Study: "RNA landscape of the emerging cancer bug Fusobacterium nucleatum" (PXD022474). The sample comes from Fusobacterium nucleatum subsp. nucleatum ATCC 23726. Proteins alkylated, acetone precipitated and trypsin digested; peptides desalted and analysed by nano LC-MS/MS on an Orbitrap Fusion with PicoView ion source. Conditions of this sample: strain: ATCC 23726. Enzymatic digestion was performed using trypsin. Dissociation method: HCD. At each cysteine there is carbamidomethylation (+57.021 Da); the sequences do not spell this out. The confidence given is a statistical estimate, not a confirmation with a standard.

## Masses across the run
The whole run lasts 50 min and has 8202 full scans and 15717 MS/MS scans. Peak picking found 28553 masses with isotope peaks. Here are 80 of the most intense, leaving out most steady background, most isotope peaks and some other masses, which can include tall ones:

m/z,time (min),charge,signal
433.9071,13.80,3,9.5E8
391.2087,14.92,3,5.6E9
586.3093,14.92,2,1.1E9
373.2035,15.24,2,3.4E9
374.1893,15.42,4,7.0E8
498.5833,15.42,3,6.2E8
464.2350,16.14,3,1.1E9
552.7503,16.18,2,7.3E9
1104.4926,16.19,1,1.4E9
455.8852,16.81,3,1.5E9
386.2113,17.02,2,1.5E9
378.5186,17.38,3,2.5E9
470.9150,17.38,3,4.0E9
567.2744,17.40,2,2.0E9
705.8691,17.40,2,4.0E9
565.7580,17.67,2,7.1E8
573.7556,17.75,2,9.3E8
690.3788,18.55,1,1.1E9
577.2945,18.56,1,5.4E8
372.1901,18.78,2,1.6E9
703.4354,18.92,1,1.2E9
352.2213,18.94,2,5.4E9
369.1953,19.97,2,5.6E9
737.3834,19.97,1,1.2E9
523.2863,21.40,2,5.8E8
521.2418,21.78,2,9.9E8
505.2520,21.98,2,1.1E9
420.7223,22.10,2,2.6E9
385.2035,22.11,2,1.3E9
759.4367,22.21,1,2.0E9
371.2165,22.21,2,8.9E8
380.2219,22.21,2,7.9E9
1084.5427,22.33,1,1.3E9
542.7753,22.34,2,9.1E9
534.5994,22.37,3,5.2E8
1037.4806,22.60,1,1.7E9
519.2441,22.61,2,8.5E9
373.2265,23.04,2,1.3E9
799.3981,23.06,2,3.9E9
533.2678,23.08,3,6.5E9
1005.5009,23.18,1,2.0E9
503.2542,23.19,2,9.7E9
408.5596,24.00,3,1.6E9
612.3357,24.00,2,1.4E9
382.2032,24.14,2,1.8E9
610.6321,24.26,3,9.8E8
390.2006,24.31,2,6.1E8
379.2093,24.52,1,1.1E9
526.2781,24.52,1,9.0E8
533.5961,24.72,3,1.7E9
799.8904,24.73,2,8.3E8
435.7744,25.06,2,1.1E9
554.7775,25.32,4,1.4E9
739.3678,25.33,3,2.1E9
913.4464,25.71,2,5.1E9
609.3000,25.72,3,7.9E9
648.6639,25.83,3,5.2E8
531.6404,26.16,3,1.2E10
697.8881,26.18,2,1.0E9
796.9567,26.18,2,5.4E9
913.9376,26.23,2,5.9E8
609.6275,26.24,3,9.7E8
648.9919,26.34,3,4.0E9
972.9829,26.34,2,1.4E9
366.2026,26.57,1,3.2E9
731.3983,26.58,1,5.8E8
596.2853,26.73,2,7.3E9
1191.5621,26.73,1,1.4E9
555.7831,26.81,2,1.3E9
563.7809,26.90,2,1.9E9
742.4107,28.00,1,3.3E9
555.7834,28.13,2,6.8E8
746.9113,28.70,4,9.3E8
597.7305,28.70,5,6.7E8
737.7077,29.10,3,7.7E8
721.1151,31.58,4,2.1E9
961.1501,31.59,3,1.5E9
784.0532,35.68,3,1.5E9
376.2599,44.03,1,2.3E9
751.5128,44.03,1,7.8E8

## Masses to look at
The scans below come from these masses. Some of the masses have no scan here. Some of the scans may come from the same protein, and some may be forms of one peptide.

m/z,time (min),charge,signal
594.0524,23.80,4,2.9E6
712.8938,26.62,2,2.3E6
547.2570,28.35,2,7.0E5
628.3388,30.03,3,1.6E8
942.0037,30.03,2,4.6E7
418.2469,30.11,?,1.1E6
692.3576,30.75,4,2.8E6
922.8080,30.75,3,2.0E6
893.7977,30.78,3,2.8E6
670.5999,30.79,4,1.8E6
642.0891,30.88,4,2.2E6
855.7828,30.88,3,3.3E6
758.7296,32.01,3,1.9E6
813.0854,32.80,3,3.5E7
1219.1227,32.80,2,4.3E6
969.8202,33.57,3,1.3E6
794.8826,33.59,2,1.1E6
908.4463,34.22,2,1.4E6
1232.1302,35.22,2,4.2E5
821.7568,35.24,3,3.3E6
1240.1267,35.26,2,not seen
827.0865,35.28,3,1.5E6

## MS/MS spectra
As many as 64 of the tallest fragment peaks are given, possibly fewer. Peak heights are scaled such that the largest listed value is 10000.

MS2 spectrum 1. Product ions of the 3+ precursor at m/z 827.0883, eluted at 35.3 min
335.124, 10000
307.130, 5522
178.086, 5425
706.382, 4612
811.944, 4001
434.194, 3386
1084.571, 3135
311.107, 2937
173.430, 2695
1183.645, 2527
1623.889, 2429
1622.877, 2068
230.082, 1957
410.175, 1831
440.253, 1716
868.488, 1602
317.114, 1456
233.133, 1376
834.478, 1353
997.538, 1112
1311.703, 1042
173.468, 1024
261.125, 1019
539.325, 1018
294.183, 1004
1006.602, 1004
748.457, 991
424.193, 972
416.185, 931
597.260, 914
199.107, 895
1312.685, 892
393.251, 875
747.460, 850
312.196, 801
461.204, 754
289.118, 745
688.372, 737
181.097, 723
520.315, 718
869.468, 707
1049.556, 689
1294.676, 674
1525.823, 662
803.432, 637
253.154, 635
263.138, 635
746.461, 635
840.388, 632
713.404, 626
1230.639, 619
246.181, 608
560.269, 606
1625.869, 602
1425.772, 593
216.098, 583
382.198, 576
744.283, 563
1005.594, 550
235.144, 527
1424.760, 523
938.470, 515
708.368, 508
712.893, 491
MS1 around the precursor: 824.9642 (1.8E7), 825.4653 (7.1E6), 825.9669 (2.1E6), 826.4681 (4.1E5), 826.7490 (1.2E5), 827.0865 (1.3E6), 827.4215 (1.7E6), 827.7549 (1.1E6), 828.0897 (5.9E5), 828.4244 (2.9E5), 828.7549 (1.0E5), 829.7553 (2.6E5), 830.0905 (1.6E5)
Call: (+42.01)-YEVYM(+15.99)LPTLQVSYKPTDFVK [probable, 85%]; else anything else [unlikely, 15%]
From: Major outer membrane protein (HMPREF0397_1003, D5RCR8)
Identified fragments: 335.124 b2, 307.130 a2, 178.086 a1, 706.382 y6, 811.944 y14^2, 434.194 b3, 1084.571 y9, 311.107 internal YM(+15.99), 1183.645 y10, 1623.889 y14 iso1, 1622.877 y14, 410.175 internal VYM(+15.99), 440.253 internal PTLQ, 868.488 y15^2, 317.114 b2-H2O, 834.478 y7, 997.538 y8, 1311.703 y11, 424.193 internal YM(+15.99)L, 416.185 b3-H2O, 597.260 b4, 199.107 internal PT, 393.251 y3, 461.204 internal PTDF, 688.372 y6-H2O, 181.097 internal PT-H2O, 1294.676 y11-NH3, 1525.823 y13, 803.432 y14-NH3^2, 263.138 internal VY, 246.181 y2, 1425.772 y12 iso1, 744.283 b5, 235.144 internal VY-CO, 1424.760 y12, 712.893 y12^2

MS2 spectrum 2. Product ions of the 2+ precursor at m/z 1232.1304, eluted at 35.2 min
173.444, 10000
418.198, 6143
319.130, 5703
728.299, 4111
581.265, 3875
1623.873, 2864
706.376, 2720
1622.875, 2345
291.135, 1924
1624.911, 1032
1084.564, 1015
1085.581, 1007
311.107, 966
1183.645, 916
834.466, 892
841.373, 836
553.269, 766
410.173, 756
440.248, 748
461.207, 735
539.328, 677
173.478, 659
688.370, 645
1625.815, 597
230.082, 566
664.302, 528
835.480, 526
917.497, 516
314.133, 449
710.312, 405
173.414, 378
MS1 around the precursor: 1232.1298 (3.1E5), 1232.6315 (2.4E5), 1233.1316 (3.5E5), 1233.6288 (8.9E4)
Call: (+26.02)-YEVYM(+15.99)LPTLQVSYKPTDFVK [possible, 40%]; else anything else [possible, 60%]
From: Major outer membrane protein (HMPREF0397_1003, D5RCR8), if the peptide is right
Identified fragments: 418.198 b3, 319.130 b2, 728.299 b5, 581.265 b4, 1623.873 y14 iso1, 706.376 y6, 1622.875 y14, 291.135 a2, 1084.564 y9, 311.107 internal YM(+15.99), 1183.645 y10, 834.466 y7, 841.373 b6, 553.269 a4, 410.173 internal VYM(+15.99), 440.248 internal PTLQ, 461.207 internal PTDF, 688.370 y6-H2O, 664.302 b5-CH4SO, 314.133 internal PTD

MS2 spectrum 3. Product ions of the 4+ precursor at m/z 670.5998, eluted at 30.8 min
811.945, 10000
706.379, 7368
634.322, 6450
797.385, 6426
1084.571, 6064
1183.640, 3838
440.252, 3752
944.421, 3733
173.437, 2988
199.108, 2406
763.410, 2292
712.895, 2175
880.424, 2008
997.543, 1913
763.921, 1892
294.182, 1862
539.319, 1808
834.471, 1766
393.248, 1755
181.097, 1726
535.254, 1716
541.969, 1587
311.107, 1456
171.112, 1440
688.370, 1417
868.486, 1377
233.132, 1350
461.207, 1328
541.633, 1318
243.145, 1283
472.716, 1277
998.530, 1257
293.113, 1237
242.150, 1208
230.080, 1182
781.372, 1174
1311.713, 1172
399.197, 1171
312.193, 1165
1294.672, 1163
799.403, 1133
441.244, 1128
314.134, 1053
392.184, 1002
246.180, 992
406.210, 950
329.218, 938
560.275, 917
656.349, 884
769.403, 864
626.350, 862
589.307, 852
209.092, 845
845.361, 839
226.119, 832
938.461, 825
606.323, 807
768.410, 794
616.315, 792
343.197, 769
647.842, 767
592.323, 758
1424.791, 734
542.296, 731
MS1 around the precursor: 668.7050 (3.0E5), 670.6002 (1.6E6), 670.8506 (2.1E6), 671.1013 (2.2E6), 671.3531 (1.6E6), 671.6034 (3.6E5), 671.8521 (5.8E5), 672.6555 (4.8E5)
Against scan 1, the neutral mass is about 200.13 Da heavier. Shared peaks include that scan's y8, y9, y10, y11, y12, y12^2, y14^2 and y15^2. Moved by the same mass: scan 1's b2 to 535.254 (b4 here), b3 to 634.322 (b5 here), b4 to 797.385 (b6 here), b5 to 944.421 (b7 here).
Call: NKYEVYM(+15.99)LPTLQVSYKPTDFVK [confident, 99%]
From: Major outer membrane protein (HMPREF0397_1003, D5RCR8)
Identified fragments: 811.945 y14^2, 706.379 y6, 634.322 b5, 797.385 b6, 1084.571 y9, 1183.640 y10, 440.252 internal PTLQ, 944.421 b7, 199.108 internal PT, 763.410 y13^2, 712.895 y12^2, 880.424 b7-CH4SO, 997.543 y8, 294.182 internal LPT-H2O, 539.319 internal PTLQV, 834.471 y7, 393.248 y3, 181.097 internal PT-H2O, 535.254 b4, 541.969 y14^3 iso1, 311.107 internal YM(+15.99), 171.112 internal PT-CO, 688.370 y6-H2O, 868.486 y15^2, 461.207 internal PTDF, 541.633 y14^3, 243.145 b2, 472.716 b7^2, 293.113 internal YE, 242.150 internal LQ, 1311.713 y11, 399.197 b6^2, 312.193 internal LPT, 1294.672 y11-NH3, 314.134 internal PTD, 392.184 internal YEV, 246.180 y2, 406.210 b3, 560.275 internal PTDFV, 656.349 y11^2, 626.350 internal PTLQVS, 226.119 b2-NH3, 606.323 a5, 616.315 b5-H2O, 343.197 internal TLQ, 647.842 y11-NH3^2, 592.323 y10^2, 1424.791 y12

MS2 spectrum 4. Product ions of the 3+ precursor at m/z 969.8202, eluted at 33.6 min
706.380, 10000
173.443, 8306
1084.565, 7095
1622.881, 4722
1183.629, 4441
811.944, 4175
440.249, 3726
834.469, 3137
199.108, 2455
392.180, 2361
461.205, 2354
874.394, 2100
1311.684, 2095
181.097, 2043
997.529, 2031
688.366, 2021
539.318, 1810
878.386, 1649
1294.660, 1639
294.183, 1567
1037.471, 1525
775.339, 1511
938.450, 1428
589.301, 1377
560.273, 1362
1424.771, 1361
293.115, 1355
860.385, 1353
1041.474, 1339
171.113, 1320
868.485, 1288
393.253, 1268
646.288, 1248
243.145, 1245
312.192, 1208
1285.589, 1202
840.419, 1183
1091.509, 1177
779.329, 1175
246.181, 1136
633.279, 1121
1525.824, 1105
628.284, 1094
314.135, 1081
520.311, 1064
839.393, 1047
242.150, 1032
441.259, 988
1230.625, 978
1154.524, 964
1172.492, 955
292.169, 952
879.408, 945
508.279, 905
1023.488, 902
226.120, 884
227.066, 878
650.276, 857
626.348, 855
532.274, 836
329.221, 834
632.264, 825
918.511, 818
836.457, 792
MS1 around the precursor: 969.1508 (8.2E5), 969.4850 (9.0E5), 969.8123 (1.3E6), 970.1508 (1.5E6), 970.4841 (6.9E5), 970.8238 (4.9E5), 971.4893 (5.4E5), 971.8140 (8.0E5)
Compared with scan 1, this peptide measures about 428.20 Da heavier. The peaks in common include that scan's y9, y10, y11, y12, y13, y14, y14^2 and y15^2. Moved by the same mass: that scan's b5 to 1172.492 (b9 here).
Call: (+42.01)-DSNKYEVYMLPTLQVSYKPTDFVK [probable, 85%]; else anything else [unlikely, 15%]
From: Major outer membrane protein (HMPREF0397_1003, D5RCR8)
Identified fragments: 706.380 y6, 1084.565 y9, 1622.881 y14, 1183.629 y10, 811.944 y14^2, 440.249 internal PTLQ, 834.469 y7, 199.108 internal PT, 392.180 internal YEV, 461.205 internal PTDF, 1311.684 y11, 181.097 internal PT-H2O, 997.529 y8, 688.366 y6-H2O, 539.318 internal PTLQV, 878.386 b7, 1294.660 y11-NH3, 294.183 internal LPT-H2O, 560.273 internal PTDFV, 1424.771 y12, 293.115 internal YE, 860.385 b7-H2O, 171.113 internal PT-CO, 868.485 y15^2, 393.253 y3, 243.145 internal NK, 312.192 internal LPT, 1285.589 b10, 779.329 b6, 246.181 y2, 1525.824 y13, 314.135 internal PTD, 242.150 internal LQ, 1172.492 b9, 508.279 y4, 227.066 b2-H2O, 650.276 b5, 626.348 internal PTLQVS, 632.264 b5-H2O

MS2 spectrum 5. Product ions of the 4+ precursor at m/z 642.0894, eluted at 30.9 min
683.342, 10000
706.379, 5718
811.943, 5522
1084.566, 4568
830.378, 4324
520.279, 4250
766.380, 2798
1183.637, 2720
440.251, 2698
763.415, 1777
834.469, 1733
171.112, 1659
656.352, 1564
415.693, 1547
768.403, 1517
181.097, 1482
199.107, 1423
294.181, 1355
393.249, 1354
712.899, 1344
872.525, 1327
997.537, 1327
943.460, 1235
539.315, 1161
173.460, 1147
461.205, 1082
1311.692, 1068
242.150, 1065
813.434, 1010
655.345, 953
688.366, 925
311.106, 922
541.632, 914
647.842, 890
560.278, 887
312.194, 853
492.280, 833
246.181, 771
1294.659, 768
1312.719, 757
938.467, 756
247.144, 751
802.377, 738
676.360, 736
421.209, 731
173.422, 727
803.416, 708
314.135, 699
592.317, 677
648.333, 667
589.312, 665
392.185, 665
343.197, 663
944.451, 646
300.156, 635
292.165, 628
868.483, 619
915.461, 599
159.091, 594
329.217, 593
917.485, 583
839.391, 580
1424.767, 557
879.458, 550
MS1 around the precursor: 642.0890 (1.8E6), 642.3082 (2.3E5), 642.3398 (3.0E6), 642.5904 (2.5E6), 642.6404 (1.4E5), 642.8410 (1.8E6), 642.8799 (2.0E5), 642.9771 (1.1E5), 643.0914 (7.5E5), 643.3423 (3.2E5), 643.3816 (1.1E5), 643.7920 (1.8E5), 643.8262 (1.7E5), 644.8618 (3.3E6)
Relative to scan 3, the neutral mass is about 114.04 Da lighter. The peaks in common include scan 3's y11, y11^2, y12, y12^2, y13^2, y14^2, y14^3 and y15^2. Shifted by that mass: that scan's b3 to 292.165 (b2 here), b4 to 421.209 (b3 here), b5 to 520.279 (b4 here), b6 to 683.342 (b5 here), b7 to 830.378 (b6 here).
Call: KYEVYM(+15.99)LPTLQVSYKPTDFVK [confident, 99%]
From: Major outer membrane protein (HMPREF0397_1003, D5RCR8)
Identified fragments: 683.342 b5, 706.379 y6, 811.943 y14^2, 1084.566 y9, 830.378 b6, 520.279 b4, 766.380 b6-CH4SO, 1183.637 y10, 440.251 internal PTLQ, 763.415 y13^2, 834.469 y7, 171.112 internal PT-CO, 656.352 y11^2, 415.693 b6^2, 181.097 internal PT-H2O, 199.107 internal PT, 294.181 internal LPT-H2O, 393.249 y3, 712.899 y12^2, 997.537 y8, 943.460 b7, 539.315 internal PTLQV, 461.205 internal PTDF, 1311.692 y11, 242.150 internal LQ, 655.345 a5, 688.366 y6-H2O, 311.106 internal YM(+15.99), 541.632 y14^3, 647.842 y11-NH3^2, 312.194 internal LPT, 492.280 a4, 246.181 y2, 1294.659 y11-NH3, 247.144 internal FV, 802.377 a6, 421.209 b3, 314.135 internal PTD, 592.317 y10^2, 392.185 internal YEV, 343.197 internal TLQ, 292.165 b2, 868.483 y15^2, 915.461 a7, 1424.767 y12, 879.458 b7-CH4SO

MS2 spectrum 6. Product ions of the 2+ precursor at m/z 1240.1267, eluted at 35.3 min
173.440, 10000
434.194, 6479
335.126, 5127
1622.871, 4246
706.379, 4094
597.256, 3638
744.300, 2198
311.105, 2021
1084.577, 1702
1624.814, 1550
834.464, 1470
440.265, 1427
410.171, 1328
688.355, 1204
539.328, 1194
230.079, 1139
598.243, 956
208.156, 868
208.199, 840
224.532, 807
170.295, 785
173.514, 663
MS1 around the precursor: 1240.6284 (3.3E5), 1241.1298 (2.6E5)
Call: (+42.01)-YEVYM(+15.99)LPTLQVSYKPTDFVK [possible, 40%]; else anything else [possible, 60%]
From: Major outer membrane protein (HMPREF0397_1003, D5RCR8), if the peptide is right
Identified fragments: 434.194 b3, 335.126 b2, 1622.871 y14, 706.379 y6, 597.256 b4, 744.300 b5, 311.105 internal YM(+15.99), 1084.577 y9, 834.464 y7, 688.355 y6-H2O

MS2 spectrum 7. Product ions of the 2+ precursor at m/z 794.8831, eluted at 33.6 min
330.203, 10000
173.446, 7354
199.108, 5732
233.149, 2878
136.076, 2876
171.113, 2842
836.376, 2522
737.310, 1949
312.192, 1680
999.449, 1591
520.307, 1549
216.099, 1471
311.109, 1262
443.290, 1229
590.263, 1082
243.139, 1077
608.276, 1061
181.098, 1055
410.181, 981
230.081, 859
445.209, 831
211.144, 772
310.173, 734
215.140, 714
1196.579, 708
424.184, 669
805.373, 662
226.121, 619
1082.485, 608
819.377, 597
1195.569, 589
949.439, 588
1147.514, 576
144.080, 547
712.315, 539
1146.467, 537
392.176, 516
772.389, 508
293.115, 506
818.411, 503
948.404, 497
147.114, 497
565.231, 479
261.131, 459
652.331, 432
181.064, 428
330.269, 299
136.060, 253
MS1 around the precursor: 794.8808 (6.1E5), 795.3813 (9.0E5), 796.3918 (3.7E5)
Call: DSNKYEVYM(+15.99)LPTL [confident, 99%]
From: Major outer membrane protein (HMPREF0397_1003, D5RCR8)
Identified fragments: 330.203 y3, 199.108 internal PT, 233.149 y2, 136.076 imm. Y, 171.113 internal PT-CO, 836.376 b7, 737.310 b6, 312.192 y3-H2O, 999.449 b8, 311.109 internal YM(+15.99), 443.290 y4, 590.263 b5-H2O, 608.276 b5, 181.098 internal PT-H2O, 410.181 b7-NH3^2, 445.209 b4, 211.144 internal LP, 215.140 y2-H2O, 1196.579 b10-CH4SO iso1, 1082.485 b9-CH4SO, 1195.569 b10-CH4SO, 1146.467 b9, 293.115 internal YE, 565.231 b9-NH3^2

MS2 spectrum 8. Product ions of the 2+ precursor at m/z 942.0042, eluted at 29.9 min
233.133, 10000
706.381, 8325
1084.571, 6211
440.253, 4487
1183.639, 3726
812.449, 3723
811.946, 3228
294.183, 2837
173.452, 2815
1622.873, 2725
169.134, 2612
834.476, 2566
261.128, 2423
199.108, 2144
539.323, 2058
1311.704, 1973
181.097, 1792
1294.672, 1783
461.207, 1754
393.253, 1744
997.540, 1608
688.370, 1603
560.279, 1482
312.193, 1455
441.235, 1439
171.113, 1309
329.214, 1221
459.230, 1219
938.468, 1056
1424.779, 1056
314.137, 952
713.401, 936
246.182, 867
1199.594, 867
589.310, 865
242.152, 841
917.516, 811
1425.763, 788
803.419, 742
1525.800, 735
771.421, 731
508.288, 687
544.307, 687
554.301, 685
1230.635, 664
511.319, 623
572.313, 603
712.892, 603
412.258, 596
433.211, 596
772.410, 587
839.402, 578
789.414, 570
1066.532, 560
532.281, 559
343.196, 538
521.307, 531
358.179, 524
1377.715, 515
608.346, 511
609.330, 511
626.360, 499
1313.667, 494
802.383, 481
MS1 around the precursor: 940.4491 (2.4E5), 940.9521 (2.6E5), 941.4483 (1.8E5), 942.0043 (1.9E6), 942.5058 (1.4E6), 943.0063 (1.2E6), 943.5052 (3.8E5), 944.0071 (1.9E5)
Against scan 5, this peptide measures about 682.33 Da lighter. Shared peaks include scan 5's y7, y8, y9, y10, y11, y12, y12^2 and y14^2. Shifted by that mass: that scan's b7 to 261.128 (b2 here).
Call: M(+15.99)LPTLQVSYKPTDFVK [confident, 99%]
From: Major outer membrane protein (HMPREF0397_1003, D5RCR8)
Identified fragments: 233.133 a2, 706.381 y6, 1084.571 y9, 440.253 internal PTLQ, 1183.639 y10, 812.449 y14^2 iso1, 811.946 y14^2, 294.183 b3-CH4SO, 1622.873 y14, 834.476 y7, 261.128 b2, 199.108 internal PT, 539.323 internal PTLQV, 1311.704 y11, 181.097 internal PT-H2O, 1294.672 y11-NH3, 461.207 internal PTDF, 393.253 y3, 997.540 y8, 688.370 b12^2, 312.193 internal LPT, 171.113 internal PT-CO, 459.230 b4, 1424.779 y12, 314.137 internal PTD, 246.182 y2, 589.310 b10^2, 242.152 internal LQ, 803.419 y14-NH3^2, 554.301 b5-H2O, 572.313 b5, 712.892 y12^2, 343.196 internal TLQ, 358.179 b3, 609.330 y5

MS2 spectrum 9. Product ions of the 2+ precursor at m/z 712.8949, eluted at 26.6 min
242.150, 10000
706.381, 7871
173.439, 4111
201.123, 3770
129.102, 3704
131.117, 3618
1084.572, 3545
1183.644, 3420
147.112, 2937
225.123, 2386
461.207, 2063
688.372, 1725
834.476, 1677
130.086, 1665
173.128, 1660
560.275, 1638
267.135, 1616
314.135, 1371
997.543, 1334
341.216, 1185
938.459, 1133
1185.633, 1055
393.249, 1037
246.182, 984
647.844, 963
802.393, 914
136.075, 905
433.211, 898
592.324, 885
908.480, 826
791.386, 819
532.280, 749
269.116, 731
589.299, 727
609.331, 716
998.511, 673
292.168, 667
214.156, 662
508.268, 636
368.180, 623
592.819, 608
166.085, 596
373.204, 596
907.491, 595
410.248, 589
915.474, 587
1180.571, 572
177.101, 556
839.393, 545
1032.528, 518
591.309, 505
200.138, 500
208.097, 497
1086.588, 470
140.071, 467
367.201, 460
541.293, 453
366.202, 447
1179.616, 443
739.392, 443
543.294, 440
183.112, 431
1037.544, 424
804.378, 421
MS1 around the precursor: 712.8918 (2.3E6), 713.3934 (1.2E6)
Against scan 8, the neutral mass is about 458.22 Da lighter. Recurring here: that scan's y2, y3, y5, y6, y7, y8, y9 and y10.
Call: LQVSYKPTDFVK [confident, 99%]
From: Major outer membrane protein (HMPREF0397_1003, D5RCR8)
Identified fragments: 242.150 b2, 706.381 y6, 129.102 y1-H2O, 1084.572 y9, 1183.644 y10, 147.112 y1, 225.123 b2-NH3, 461.207 internal PTDF, 688.372 y6-H2O, 834.476 y7, 130.086 y1-NH3, 560.275 internal PTDFV, 314.135 internal PTD, 997.543 y8, 341.216 b3, 393.249 y3, 246.182 y2, 647.844 y11-NH3^2, 136.075 imm. Y, 592.324 y10^2, 609.331 y5, 292.168 internal YK, 214.156 a2, 508.268 y4, 410.248 b4-H2O, 1032.528 b9, 591.309 b5, 1179.616 b10

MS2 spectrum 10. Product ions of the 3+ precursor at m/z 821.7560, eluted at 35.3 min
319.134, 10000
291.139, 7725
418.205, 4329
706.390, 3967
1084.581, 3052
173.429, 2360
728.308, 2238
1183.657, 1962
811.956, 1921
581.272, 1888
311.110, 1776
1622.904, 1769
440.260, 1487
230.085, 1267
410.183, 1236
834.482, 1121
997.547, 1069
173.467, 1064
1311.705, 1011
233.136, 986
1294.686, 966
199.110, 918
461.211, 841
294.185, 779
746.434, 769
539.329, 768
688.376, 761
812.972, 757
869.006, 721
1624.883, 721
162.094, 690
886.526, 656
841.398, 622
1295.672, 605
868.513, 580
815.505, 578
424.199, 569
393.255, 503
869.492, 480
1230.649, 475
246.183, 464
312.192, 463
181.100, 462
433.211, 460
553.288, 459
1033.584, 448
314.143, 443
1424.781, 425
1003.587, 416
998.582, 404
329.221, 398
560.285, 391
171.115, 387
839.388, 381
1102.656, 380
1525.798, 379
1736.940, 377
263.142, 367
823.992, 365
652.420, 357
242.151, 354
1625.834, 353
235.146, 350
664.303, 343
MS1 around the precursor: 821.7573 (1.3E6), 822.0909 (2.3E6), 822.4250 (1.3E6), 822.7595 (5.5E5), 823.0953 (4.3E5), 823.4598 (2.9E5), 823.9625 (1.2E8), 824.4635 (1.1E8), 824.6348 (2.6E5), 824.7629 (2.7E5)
Compared with scan 1, this peptide measures about 16.00 Da lighter. The peaks in common include scan 1's y7, y8, y9, y10, y11, y12, y14 and y14^2. Shifted by that mass: that scan's b2 to 319.134, b3 to 418.205, b4 to 581.272.
Call: (+26.02)-YEVYM(+15.99)LPTLQVSYKPTDFVK [probable, 90%]
From: Major outer membrane protein (HMPREF0397_1003, D5RCR8)
Identified fragments: 319.134 b2, 291.139 a2, 418.205 b3, 706.390 y6, 1084.581 y9, 728.308 b5, 1183.657 y10, 811.956 y14^2, 581.272 b4, 311.110 internal YM(+15.99), 1622.904 y14, 440.260 internal PTLQ, 410.183 internal VYM(+15.99), 834.482 y7, 997.547 y8, 1311.705 y11, 1294.686 y11-NH3, 199.110 internal PT, 461.211 internal PTDF, 539.329 internal PTLQV, 688.376 y6-H2O, 162.094 a1, 841.398 b6, 868.513 y15^2, 424.199 internal YM(+15.99)L, 393.255 y3, 246.183 y2, 181.100 internal PT-H2O, 1424.781 y12, 171.115 internal PT-CO, 263.142 internal VY, 242.151 internal LQ, 235.146 internal VY-CO, 664.303 b5-CH4SO

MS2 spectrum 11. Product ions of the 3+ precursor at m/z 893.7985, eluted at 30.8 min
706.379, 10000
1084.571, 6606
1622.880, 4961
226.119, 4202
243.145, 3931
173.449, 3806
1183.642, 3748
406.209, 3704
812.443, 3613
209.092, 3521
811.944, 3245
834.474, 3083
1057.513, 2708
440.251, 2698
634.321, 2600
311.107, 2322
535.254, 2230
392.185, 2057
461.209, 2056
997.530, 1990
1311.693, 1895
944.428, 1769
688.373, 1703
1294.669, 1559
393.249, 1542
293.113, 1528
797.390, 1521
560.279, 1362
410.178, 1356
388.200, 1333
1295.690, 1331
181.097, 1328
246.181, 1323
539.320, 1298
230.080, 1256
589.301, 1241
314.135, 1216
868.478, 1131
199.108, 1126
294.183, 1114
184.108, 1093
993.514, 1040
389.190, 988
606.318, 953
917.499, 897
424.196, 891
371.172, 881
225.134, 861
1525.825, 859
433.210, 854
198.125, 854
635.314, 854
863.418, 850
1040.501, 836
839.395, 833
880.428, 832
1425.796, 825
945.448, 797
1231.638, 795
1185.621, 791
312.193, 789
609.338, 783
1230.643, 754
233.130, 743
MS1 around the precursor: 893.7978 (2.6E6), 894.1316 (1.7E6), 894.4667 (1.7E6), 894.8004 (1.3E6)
Same neutral mass as scan 3, in a different charge state and at about the same time. Recurring here: that scan's y6, y7, y8, y9, y10, y11, y14^2 and y15^2.
Call: NKYEVYM(+15.99)LPTLQVSYKPTDFVK [confident, 99%]
From: Major outer membrane protein (HMPREF0397_1003, D5RCR8)
Identified fragments: 706.379 y6, 1084.571 y9, 1622.880 y14, 226.119 b2-NH3, 243.145 b2, 1183.642 y10, 406.209 b3, 812.443 y14^2 iso1, 811.944 y14^2, 834.474 y7, 1057.513 b8, 440.251 internal PTLQ, 634.321 b5, 311.107 internal YM(+15.99), 535.254 b4, 392.185 internal YEV, 997.530 y8, 1311.693 y11, 944.428 b7, 688.373 y6-H2O, 1294.669 y11-NH3, 393.249 y3, 293.113 internal YE, 797.390 b6, 410.178 internal VYM(+15.99), 388.200 b3-H2O, 181.097 internal PT-H2O, 246.181 y2, 539.320 internal PTLQV, 314.135 internal PTD, 868.478 y15^2, 199.108 internal PT, 294.183 internal LPT-H2O, 225.134 b2-H2O, 1525.825 y13, 312.193 internal LPT

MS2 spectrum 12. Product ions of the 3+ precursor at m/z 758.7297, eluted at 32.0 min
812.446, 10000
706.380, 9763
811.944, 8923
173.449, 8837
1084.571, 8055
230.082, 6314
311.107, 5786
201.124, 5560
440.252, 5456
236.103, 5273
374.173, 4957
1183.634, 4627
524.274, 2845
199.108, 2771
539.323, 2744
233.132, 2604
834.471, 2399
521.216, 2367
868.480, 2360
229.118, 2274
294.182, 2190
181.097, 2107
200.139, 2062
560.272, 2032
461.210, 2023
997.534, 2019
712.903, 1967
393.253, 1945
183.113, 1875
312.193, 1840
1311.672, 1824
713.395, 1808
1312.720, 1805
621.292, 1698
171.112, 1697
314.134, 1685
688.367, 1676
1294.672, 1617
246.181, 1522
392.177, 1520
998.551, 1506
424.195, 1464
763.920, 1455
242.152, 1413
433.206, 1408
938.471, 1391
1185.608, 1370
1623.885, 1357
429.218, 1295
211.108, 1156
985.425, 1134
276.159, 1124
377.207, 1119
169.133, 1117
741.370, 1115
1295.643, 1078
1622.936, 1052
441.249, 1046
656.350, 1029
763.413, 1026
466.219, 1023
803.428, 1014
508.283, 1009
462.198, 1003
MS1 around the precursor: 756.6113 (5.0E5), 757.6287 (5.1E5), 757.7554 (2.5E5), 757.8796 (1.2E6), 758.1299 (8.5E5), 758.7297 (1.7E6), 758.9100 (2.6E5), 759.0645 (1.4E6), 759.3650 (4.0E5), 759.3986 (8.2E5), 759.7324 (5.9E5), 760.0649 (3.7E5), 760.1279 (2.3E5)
Against scan 5, this peptide measures about 291.16 Da lighter. The peaks in common include that scan's y9, y10, y11, y11^2, y12^2, y13^2, y14^2 and y15^2. Moved by the same mass: scan 5's b4 to 229.118 (b2 here), b5 to 392.177 (b3 here).
Call: EVYM(+15.99)LPTLQVSYKPTDFVK [confident, 99%]
From: Major outer membrane protein (HMPREF0397_1003, D5RCR8)
Identified fragments: 812.446 y14^2 iso1, 706.380 y6, 811.944 y14^2, 1084.571 y9, 311.107 internal YM(+15.99), 201.124 a2, 440.252 internal PTLQ, 374.173 b3-H2O, 1183.634 y10, 199.108 internal PT, 834.471 y7, 521.216 b4-H2O, 868.480 y15^2, 229.118 b2, 294.182 internal LPT-H2O, 181.097 internal PT-H2O, 560.272 internal PTDFV, 997.534 y8, 712.903 y12^2, 393.253 y3, 312.193 internal LPT, 1311.672 y11, 171.112 internal PT-CO, 314.134 internal PTD, 688.367 y6-H2O, 1294.672 y11-NH3, 246.181 y2, 392.177 b3, 763.920 y13^2 iso1, 242.152 internal LQ, 211.108 b2-H2O, 656.350 y11^2, 763.413 y13^2, 803.428 y14-NH3^2, 508.283 y4

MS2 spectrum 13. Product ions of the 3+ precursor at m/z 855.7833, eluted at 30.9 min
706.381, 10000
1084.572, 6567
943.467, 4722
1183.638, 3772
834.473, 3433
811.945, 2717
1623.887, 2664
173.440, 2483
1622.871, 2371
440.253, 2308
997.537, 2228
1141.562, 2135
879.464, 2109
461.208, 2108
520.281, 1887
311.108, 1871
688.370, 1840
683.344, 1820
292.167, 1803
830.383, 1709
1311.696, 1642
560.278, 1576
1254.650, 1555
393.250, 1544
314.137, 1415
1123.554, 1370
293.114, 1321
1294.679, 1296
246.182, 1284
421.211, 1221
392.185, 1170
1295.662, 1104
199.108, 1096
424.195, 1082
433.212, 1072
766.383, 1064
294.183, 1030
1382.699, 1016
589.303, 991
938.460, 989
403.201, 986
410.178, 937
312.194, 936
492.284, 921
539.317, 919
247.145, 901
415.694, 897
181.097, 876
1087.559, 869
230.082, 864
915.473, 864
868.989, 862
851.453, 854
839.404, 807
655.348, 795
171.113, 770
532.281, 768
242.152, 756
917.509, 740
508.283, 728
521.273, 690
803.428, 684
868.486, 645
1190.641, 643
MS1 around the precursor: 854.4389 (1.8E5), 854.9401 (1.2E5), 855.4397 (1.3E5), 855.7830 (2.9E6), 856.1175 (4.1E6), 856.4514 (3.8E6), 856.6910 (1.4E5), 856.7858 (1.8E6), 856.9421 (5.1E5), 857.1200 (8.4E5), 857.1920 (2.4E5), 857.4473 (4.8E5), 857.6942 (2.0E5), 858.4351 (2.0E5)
The same neutral mass as scan 5, at another charge and at about the same time. Shared peaks include that scan's y6, y7, y8, y9, y10, y11, y14^2 and y15^2.
Call: KYEVYM(+15.99)LPTLQVSYKPTDFVK [confident, 99%]
From: Major outer membrane protein (HMPREF0397_1003, D5RCR8)
Identified fragments: 706.381 y6, 1084.572 y9, 943.467 b7, 1183.638 y10, 834.473 y7, 811.945 y14^2, 1623.887 y14 iso1, 1622.871 y14, 440.253 internal PTLQ, 997.537 y8, 1141.562 b9, 879.464 b7-CH4SO, 461.208 internal PTDF, 520.281 b4, 311.108 internal YM(+15.99), 688.370 y6-H2O, 683.344 b5, 292.167 b2, 830.383 b6, 1311.696 y11, 560.278 internal PTDFV, 1254.650 b10, 393.250 y3, 314.137 internal PTD, 1123.554 b9-H2O, 293.114 internal YE, 1294.679 y11-NH3, 246.182 y2, 421.211 b3, 392.185 internal YEV, 199.108 internal PT, 424.195 internal YM(+15.99)L, 766.383 b6-CH4SO, 294.183 internal LPT-H2O, 1382.699 b11, 403.201 b3-H2O, 410.178 internal VYM(+15.99), 312.194 internal LPT, 492.284 a4, 539.317 internal PTLQV, 247.145 internal FV, 415.694 b6^2, 181.097 internal PT-H2O, 915.473 a7, 868.989 y15^2 iso1, 655.348 a5, 171.113 internal PT-CO, 242.152 internal LQ, 508.283 y4, 803.428 y14-NH3^2, 868.486 y15^2

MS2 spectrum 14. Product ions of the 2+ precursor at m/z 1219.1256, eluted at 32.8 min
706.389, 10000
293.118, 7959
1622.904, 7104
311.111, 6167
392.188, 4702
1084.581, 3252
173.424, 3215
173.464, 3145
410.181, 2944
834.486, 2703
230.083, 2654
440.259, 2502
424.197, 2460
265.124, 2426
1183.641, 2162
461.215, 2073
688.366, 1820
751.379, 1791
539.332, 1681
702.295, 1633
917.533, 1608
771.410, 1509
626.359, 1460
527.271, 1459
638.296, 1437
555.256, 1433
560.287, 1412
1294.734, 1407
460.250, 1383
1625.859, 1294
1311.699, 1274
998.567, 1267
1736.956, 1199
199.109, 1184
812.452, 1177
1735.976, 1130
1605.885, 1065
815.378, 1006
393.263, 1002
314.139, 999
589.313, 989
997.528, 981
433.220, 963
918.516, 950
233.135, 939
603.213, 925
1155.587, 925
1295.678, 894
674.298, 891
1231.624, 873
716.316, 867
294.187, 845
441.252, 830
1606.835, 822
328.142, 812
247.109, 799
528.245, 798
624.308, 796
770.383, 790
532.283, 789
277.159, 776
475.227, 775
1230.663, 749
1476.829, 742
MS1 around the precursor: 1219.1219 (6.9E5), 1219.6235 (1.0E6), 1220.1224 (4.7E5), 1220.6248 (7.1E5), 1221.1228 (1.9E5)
Relative to scan 10, this peptide measures about 26.01 Da lighter. Recurring here: scan 10's y6, y7, y9, y10, y11 and y14. Moved by the same mass: scan 10's b2 to 293.118, b3 to 392.188, b4 to 555.256, b5 to 702.295, b6 to 815.378.
Call: YEVYM(+15.99)LPTLQVSYKPTDFVK [confident, 98%]
From: Major outer membrane protein (HMPREF0397_1003, D5RCR8)
Identified fragments: 706.389 y6, 293.118 b2, 1622.904 y14, 392.188 b3, 1084.581 y9, 410.181 internal VYM(+15.99), 834.486 y7, 440.259 internal PTLQ, 424.197 internal YM(+15.99)L, 265.124 a2, 1183.641 y10, 751.379 b6-CH4SO, 702.295 b5, 626.359 internal PTLQVS, 638.296 b5-CH4SO, 555.256 b4, 1311.699 y11, 1735.976 y15, 1605.885 y14-NH3, 815.378 b6, 314.139 internal PTD, 674.298 a5

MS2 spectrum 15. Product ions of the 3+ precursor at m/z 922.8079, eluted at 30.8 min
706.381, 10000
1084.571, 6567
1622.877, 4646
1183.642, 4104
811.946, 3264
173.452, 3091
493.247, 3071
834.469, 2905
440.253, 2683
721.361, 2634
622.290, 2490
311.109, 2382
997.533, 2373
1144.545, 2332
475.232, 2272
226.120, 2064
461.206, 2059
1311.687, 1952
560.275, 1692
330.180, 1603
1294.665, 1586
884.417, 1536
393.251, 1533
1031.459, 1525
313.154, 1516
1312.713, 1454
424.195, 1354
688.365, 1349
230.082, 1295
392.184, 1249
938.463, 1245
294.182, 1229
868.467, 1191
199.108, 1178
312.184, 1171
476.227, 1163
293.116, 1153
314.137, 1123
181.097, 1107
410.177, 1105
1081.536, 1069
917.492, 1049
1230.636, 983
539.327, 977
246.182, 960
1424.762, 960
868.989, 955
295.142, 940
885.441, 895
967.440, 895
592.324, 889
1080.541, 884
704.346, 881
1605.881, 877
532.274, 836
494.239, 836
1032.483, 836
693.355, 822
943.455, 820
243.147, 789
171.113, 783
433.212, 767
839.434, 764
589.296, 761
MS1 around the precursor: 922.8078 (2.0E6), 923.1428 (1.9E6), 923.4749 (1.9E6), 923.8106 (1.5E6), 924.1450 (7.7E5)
Compared with scan 11, the neutral mass is about 87.03 Da heavier. The two peak together, so the shorter may have broken off the longer in the ion source. The peaks in common include scan 11's y6, y7, y8, y9, y10, y11, y14 and y14^2. Shifted by that mass: scan 11's b2 to 330.180 (b3 here), b3 to 493.247 (b4 here), b4 to 622.290 (b5 here), b5 to 721.361 (b6 here), b6 to 884.417 (b7 here).
Call: SNKYEVYM(+15.99)LPTLQVSYKPTDFVK [confident, 99%]
From: Major outer membrane protein (HMPREF0397_1003, D5RCR8)
Identified fragments: 706.381 y6, 1084.571 y9, 1622.877 y14, 1183.642 y10, 811.946 y14^2, 493.247 b4, 834.469 y7, 440.253 internal PTLQ, 721.361 b6, 622.290 b5, 311.109 internal YM(+15.99), 997.533 y8, 1144.545 b9, 475.232 b4-H2O, 461.206 internal PTDF, 1311.687 y11, 560.275 internal PTDFV, 330.180 b3, 1294.665 y11-NH3, 884.417 b7, 393.251 y3, 1031.459 b8, 313.154 b3-NH3, 424.195 internal YM(+15.99)L, 688.365 y6-H2O, 392.184 internal YEV, 199.108 internal PT, 293.116 internal YE, 314.137 internal PTD, 181.097 internal PT-H2O, 410.177 internal VYM(+15.99), 1081.536 b9-CH4SO iso1, 246.182 y2, 1424.762 y12, 885.441 b15^2, 592.324 y10^2, 1080.541 b9-CH4SO, 1605.881 y14-NH3, 693.355 a6, 243.147 internal NK, 171.113 internal PT-CO

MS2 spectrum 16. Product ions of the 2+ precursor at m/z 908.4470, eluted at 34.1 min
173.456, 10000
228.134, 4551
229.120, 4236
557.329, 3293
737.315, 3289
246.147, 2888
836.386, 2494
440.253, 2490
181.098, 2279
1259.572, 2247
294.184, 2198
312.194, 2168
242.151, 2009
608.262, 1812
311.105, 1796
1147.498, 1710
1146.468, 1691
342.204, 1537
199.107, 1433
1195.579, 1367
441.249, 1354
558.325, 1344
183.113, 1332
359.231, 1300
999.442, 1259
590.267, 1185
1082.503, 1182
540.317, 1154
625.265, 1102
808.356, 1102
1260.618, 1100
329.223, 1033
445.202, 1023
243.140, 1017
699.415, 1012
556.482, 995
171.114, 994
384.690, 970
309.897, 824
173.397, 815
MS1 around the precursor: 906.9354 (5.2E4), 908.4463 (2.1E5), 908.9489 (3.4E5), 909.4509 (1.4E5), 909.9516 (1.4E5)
Compared with scan 7, the neutral mass is about 227.13 Da heavier. Recurring here: that scan's b4, b5, b6, b7, b8 and b9. Shifted by that mass: scan 7's y3 to 557.329 (y5 here).
Call: DSNKYEVYM(+15.99)LPTLQV [confident, 99%]
From: Major outer membrane protein (HMPREF0397_1003, D5RCR8)
Identified fragments: 228.134 y2-H2O, 229.120 y2-NH3, 557.329 y5, 737.315 b6, 246.147 y2, 836.386 b7, 440.253 internal PTLQ, 1259.572 b10, 294.184 internal LPT-H2O, 312.194 internal LPT, 608.262 b5, 1146.468 b9, 342.204 y3-NH3, 359.231 y3, 999.442 b8, 590.267 b5-H2O, 445.202 b4

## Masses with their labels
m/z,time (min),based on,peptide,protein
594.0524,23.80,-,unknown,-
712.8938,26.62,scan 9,LQVSYKPTDFVK,Major outer membrane protein (D5RCR8)
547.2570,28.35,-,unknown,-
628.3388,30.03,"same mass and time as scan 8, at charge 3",M(+15.99)LPTLQVSYKPTDFVK,Major outer membrane protein (D5RCR8)
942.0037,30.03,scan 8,M(+15.99)LPTLQVSYKPTDFVK,Major outer membrane protein (D5RCR8)
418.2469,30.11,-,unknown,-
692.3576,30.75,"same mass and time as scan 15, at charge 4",SNKYEVYM(+15.99)LPTLQVSYKPTDFVK,Major outer membrane protein (D5RCR8)
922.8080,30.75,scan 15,SNKYEVYM(+15.99)LPTLQVSYKPTDFVK,Major outer membrane protein (D5RCR8)
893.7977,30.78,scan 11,NKYEVYM(+15.99)LPTLQVSYKPTDFVK,Major outer membrane protein (D5RCR8)
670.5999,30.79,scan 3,NKYEVYM(+15.99)LPTLQVSYKPTDFVK,Major outer membrane protein (D5RCR8)
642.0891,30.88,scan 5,KYEVYM(+15.99)LPTLQVSYKPTDFVK,Major outer membrane protein (D5RCR8)
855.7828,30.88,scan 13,KYEVYM(+15.99)LPTLQVSYKPTDFVK,Major outer membrane protein (D5RCR8)
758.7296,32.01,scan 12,EVYM(+15.99)LPTLQVSYKPTDFVK,Major outer membrane protein (D5RCR8)
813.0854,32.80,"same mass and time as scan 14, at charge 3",YEVYM(+15.99)LPTLQVSYKPTDFVK,Major outer membrane protein (D5RCR8)
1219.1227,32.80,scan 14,YEVYM(+15.99)LPTLQVSYKPTDFVK,Major outer membrane protein (D5RCR8)
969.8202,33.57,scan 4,(+42.01)-DSNKYEVYMLPTLQVSYKPTDFVK,Major outer membrane protein (D5RCR8)
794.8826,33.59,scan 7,DSNKYEVYM(+15.99)LPTL,Major outer membrane protein (D5RCR8)
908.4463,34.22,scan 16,DSNKYEVYM(+15.99)LPTLQV,Major outer membrane protein (D5RCR8)
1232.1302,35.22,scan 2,(+26.02)-YEVYM(+15.99)LPTLQVSYKPTDFVK (only a guess),"Major outer membrane protein (D5RCR8), if the peptide is right"
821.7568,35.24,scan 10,(+26.02)-YEVYM(+15.99)LPTLQVSYKPTDFVK,Major outer membrane protein (D5RCR8)
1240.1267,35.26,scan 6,(+42.01)-YEVYM(+15.99)LPTLQVSYKPTDFVK (only a guess),"Major outer membrane protein (D5RCR8), if the peptide is right"
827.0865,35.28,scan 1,(+42.01)-YEVYM(+15.99)LPTLQVSYKPTDFVK,Major outer membrane protein (D5RCR8)

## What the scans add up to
- Scans 1, 3, 4, 5, 7, 8, 9, 10, 11, 12, 13, 14, 15 and 16: 10 peptides of Major outer membrane protein (HMPREF0397_1003, D5RCR8). These scans cover residues 308-331 of its 368 residues. Scans 2 and 6 may belong here too.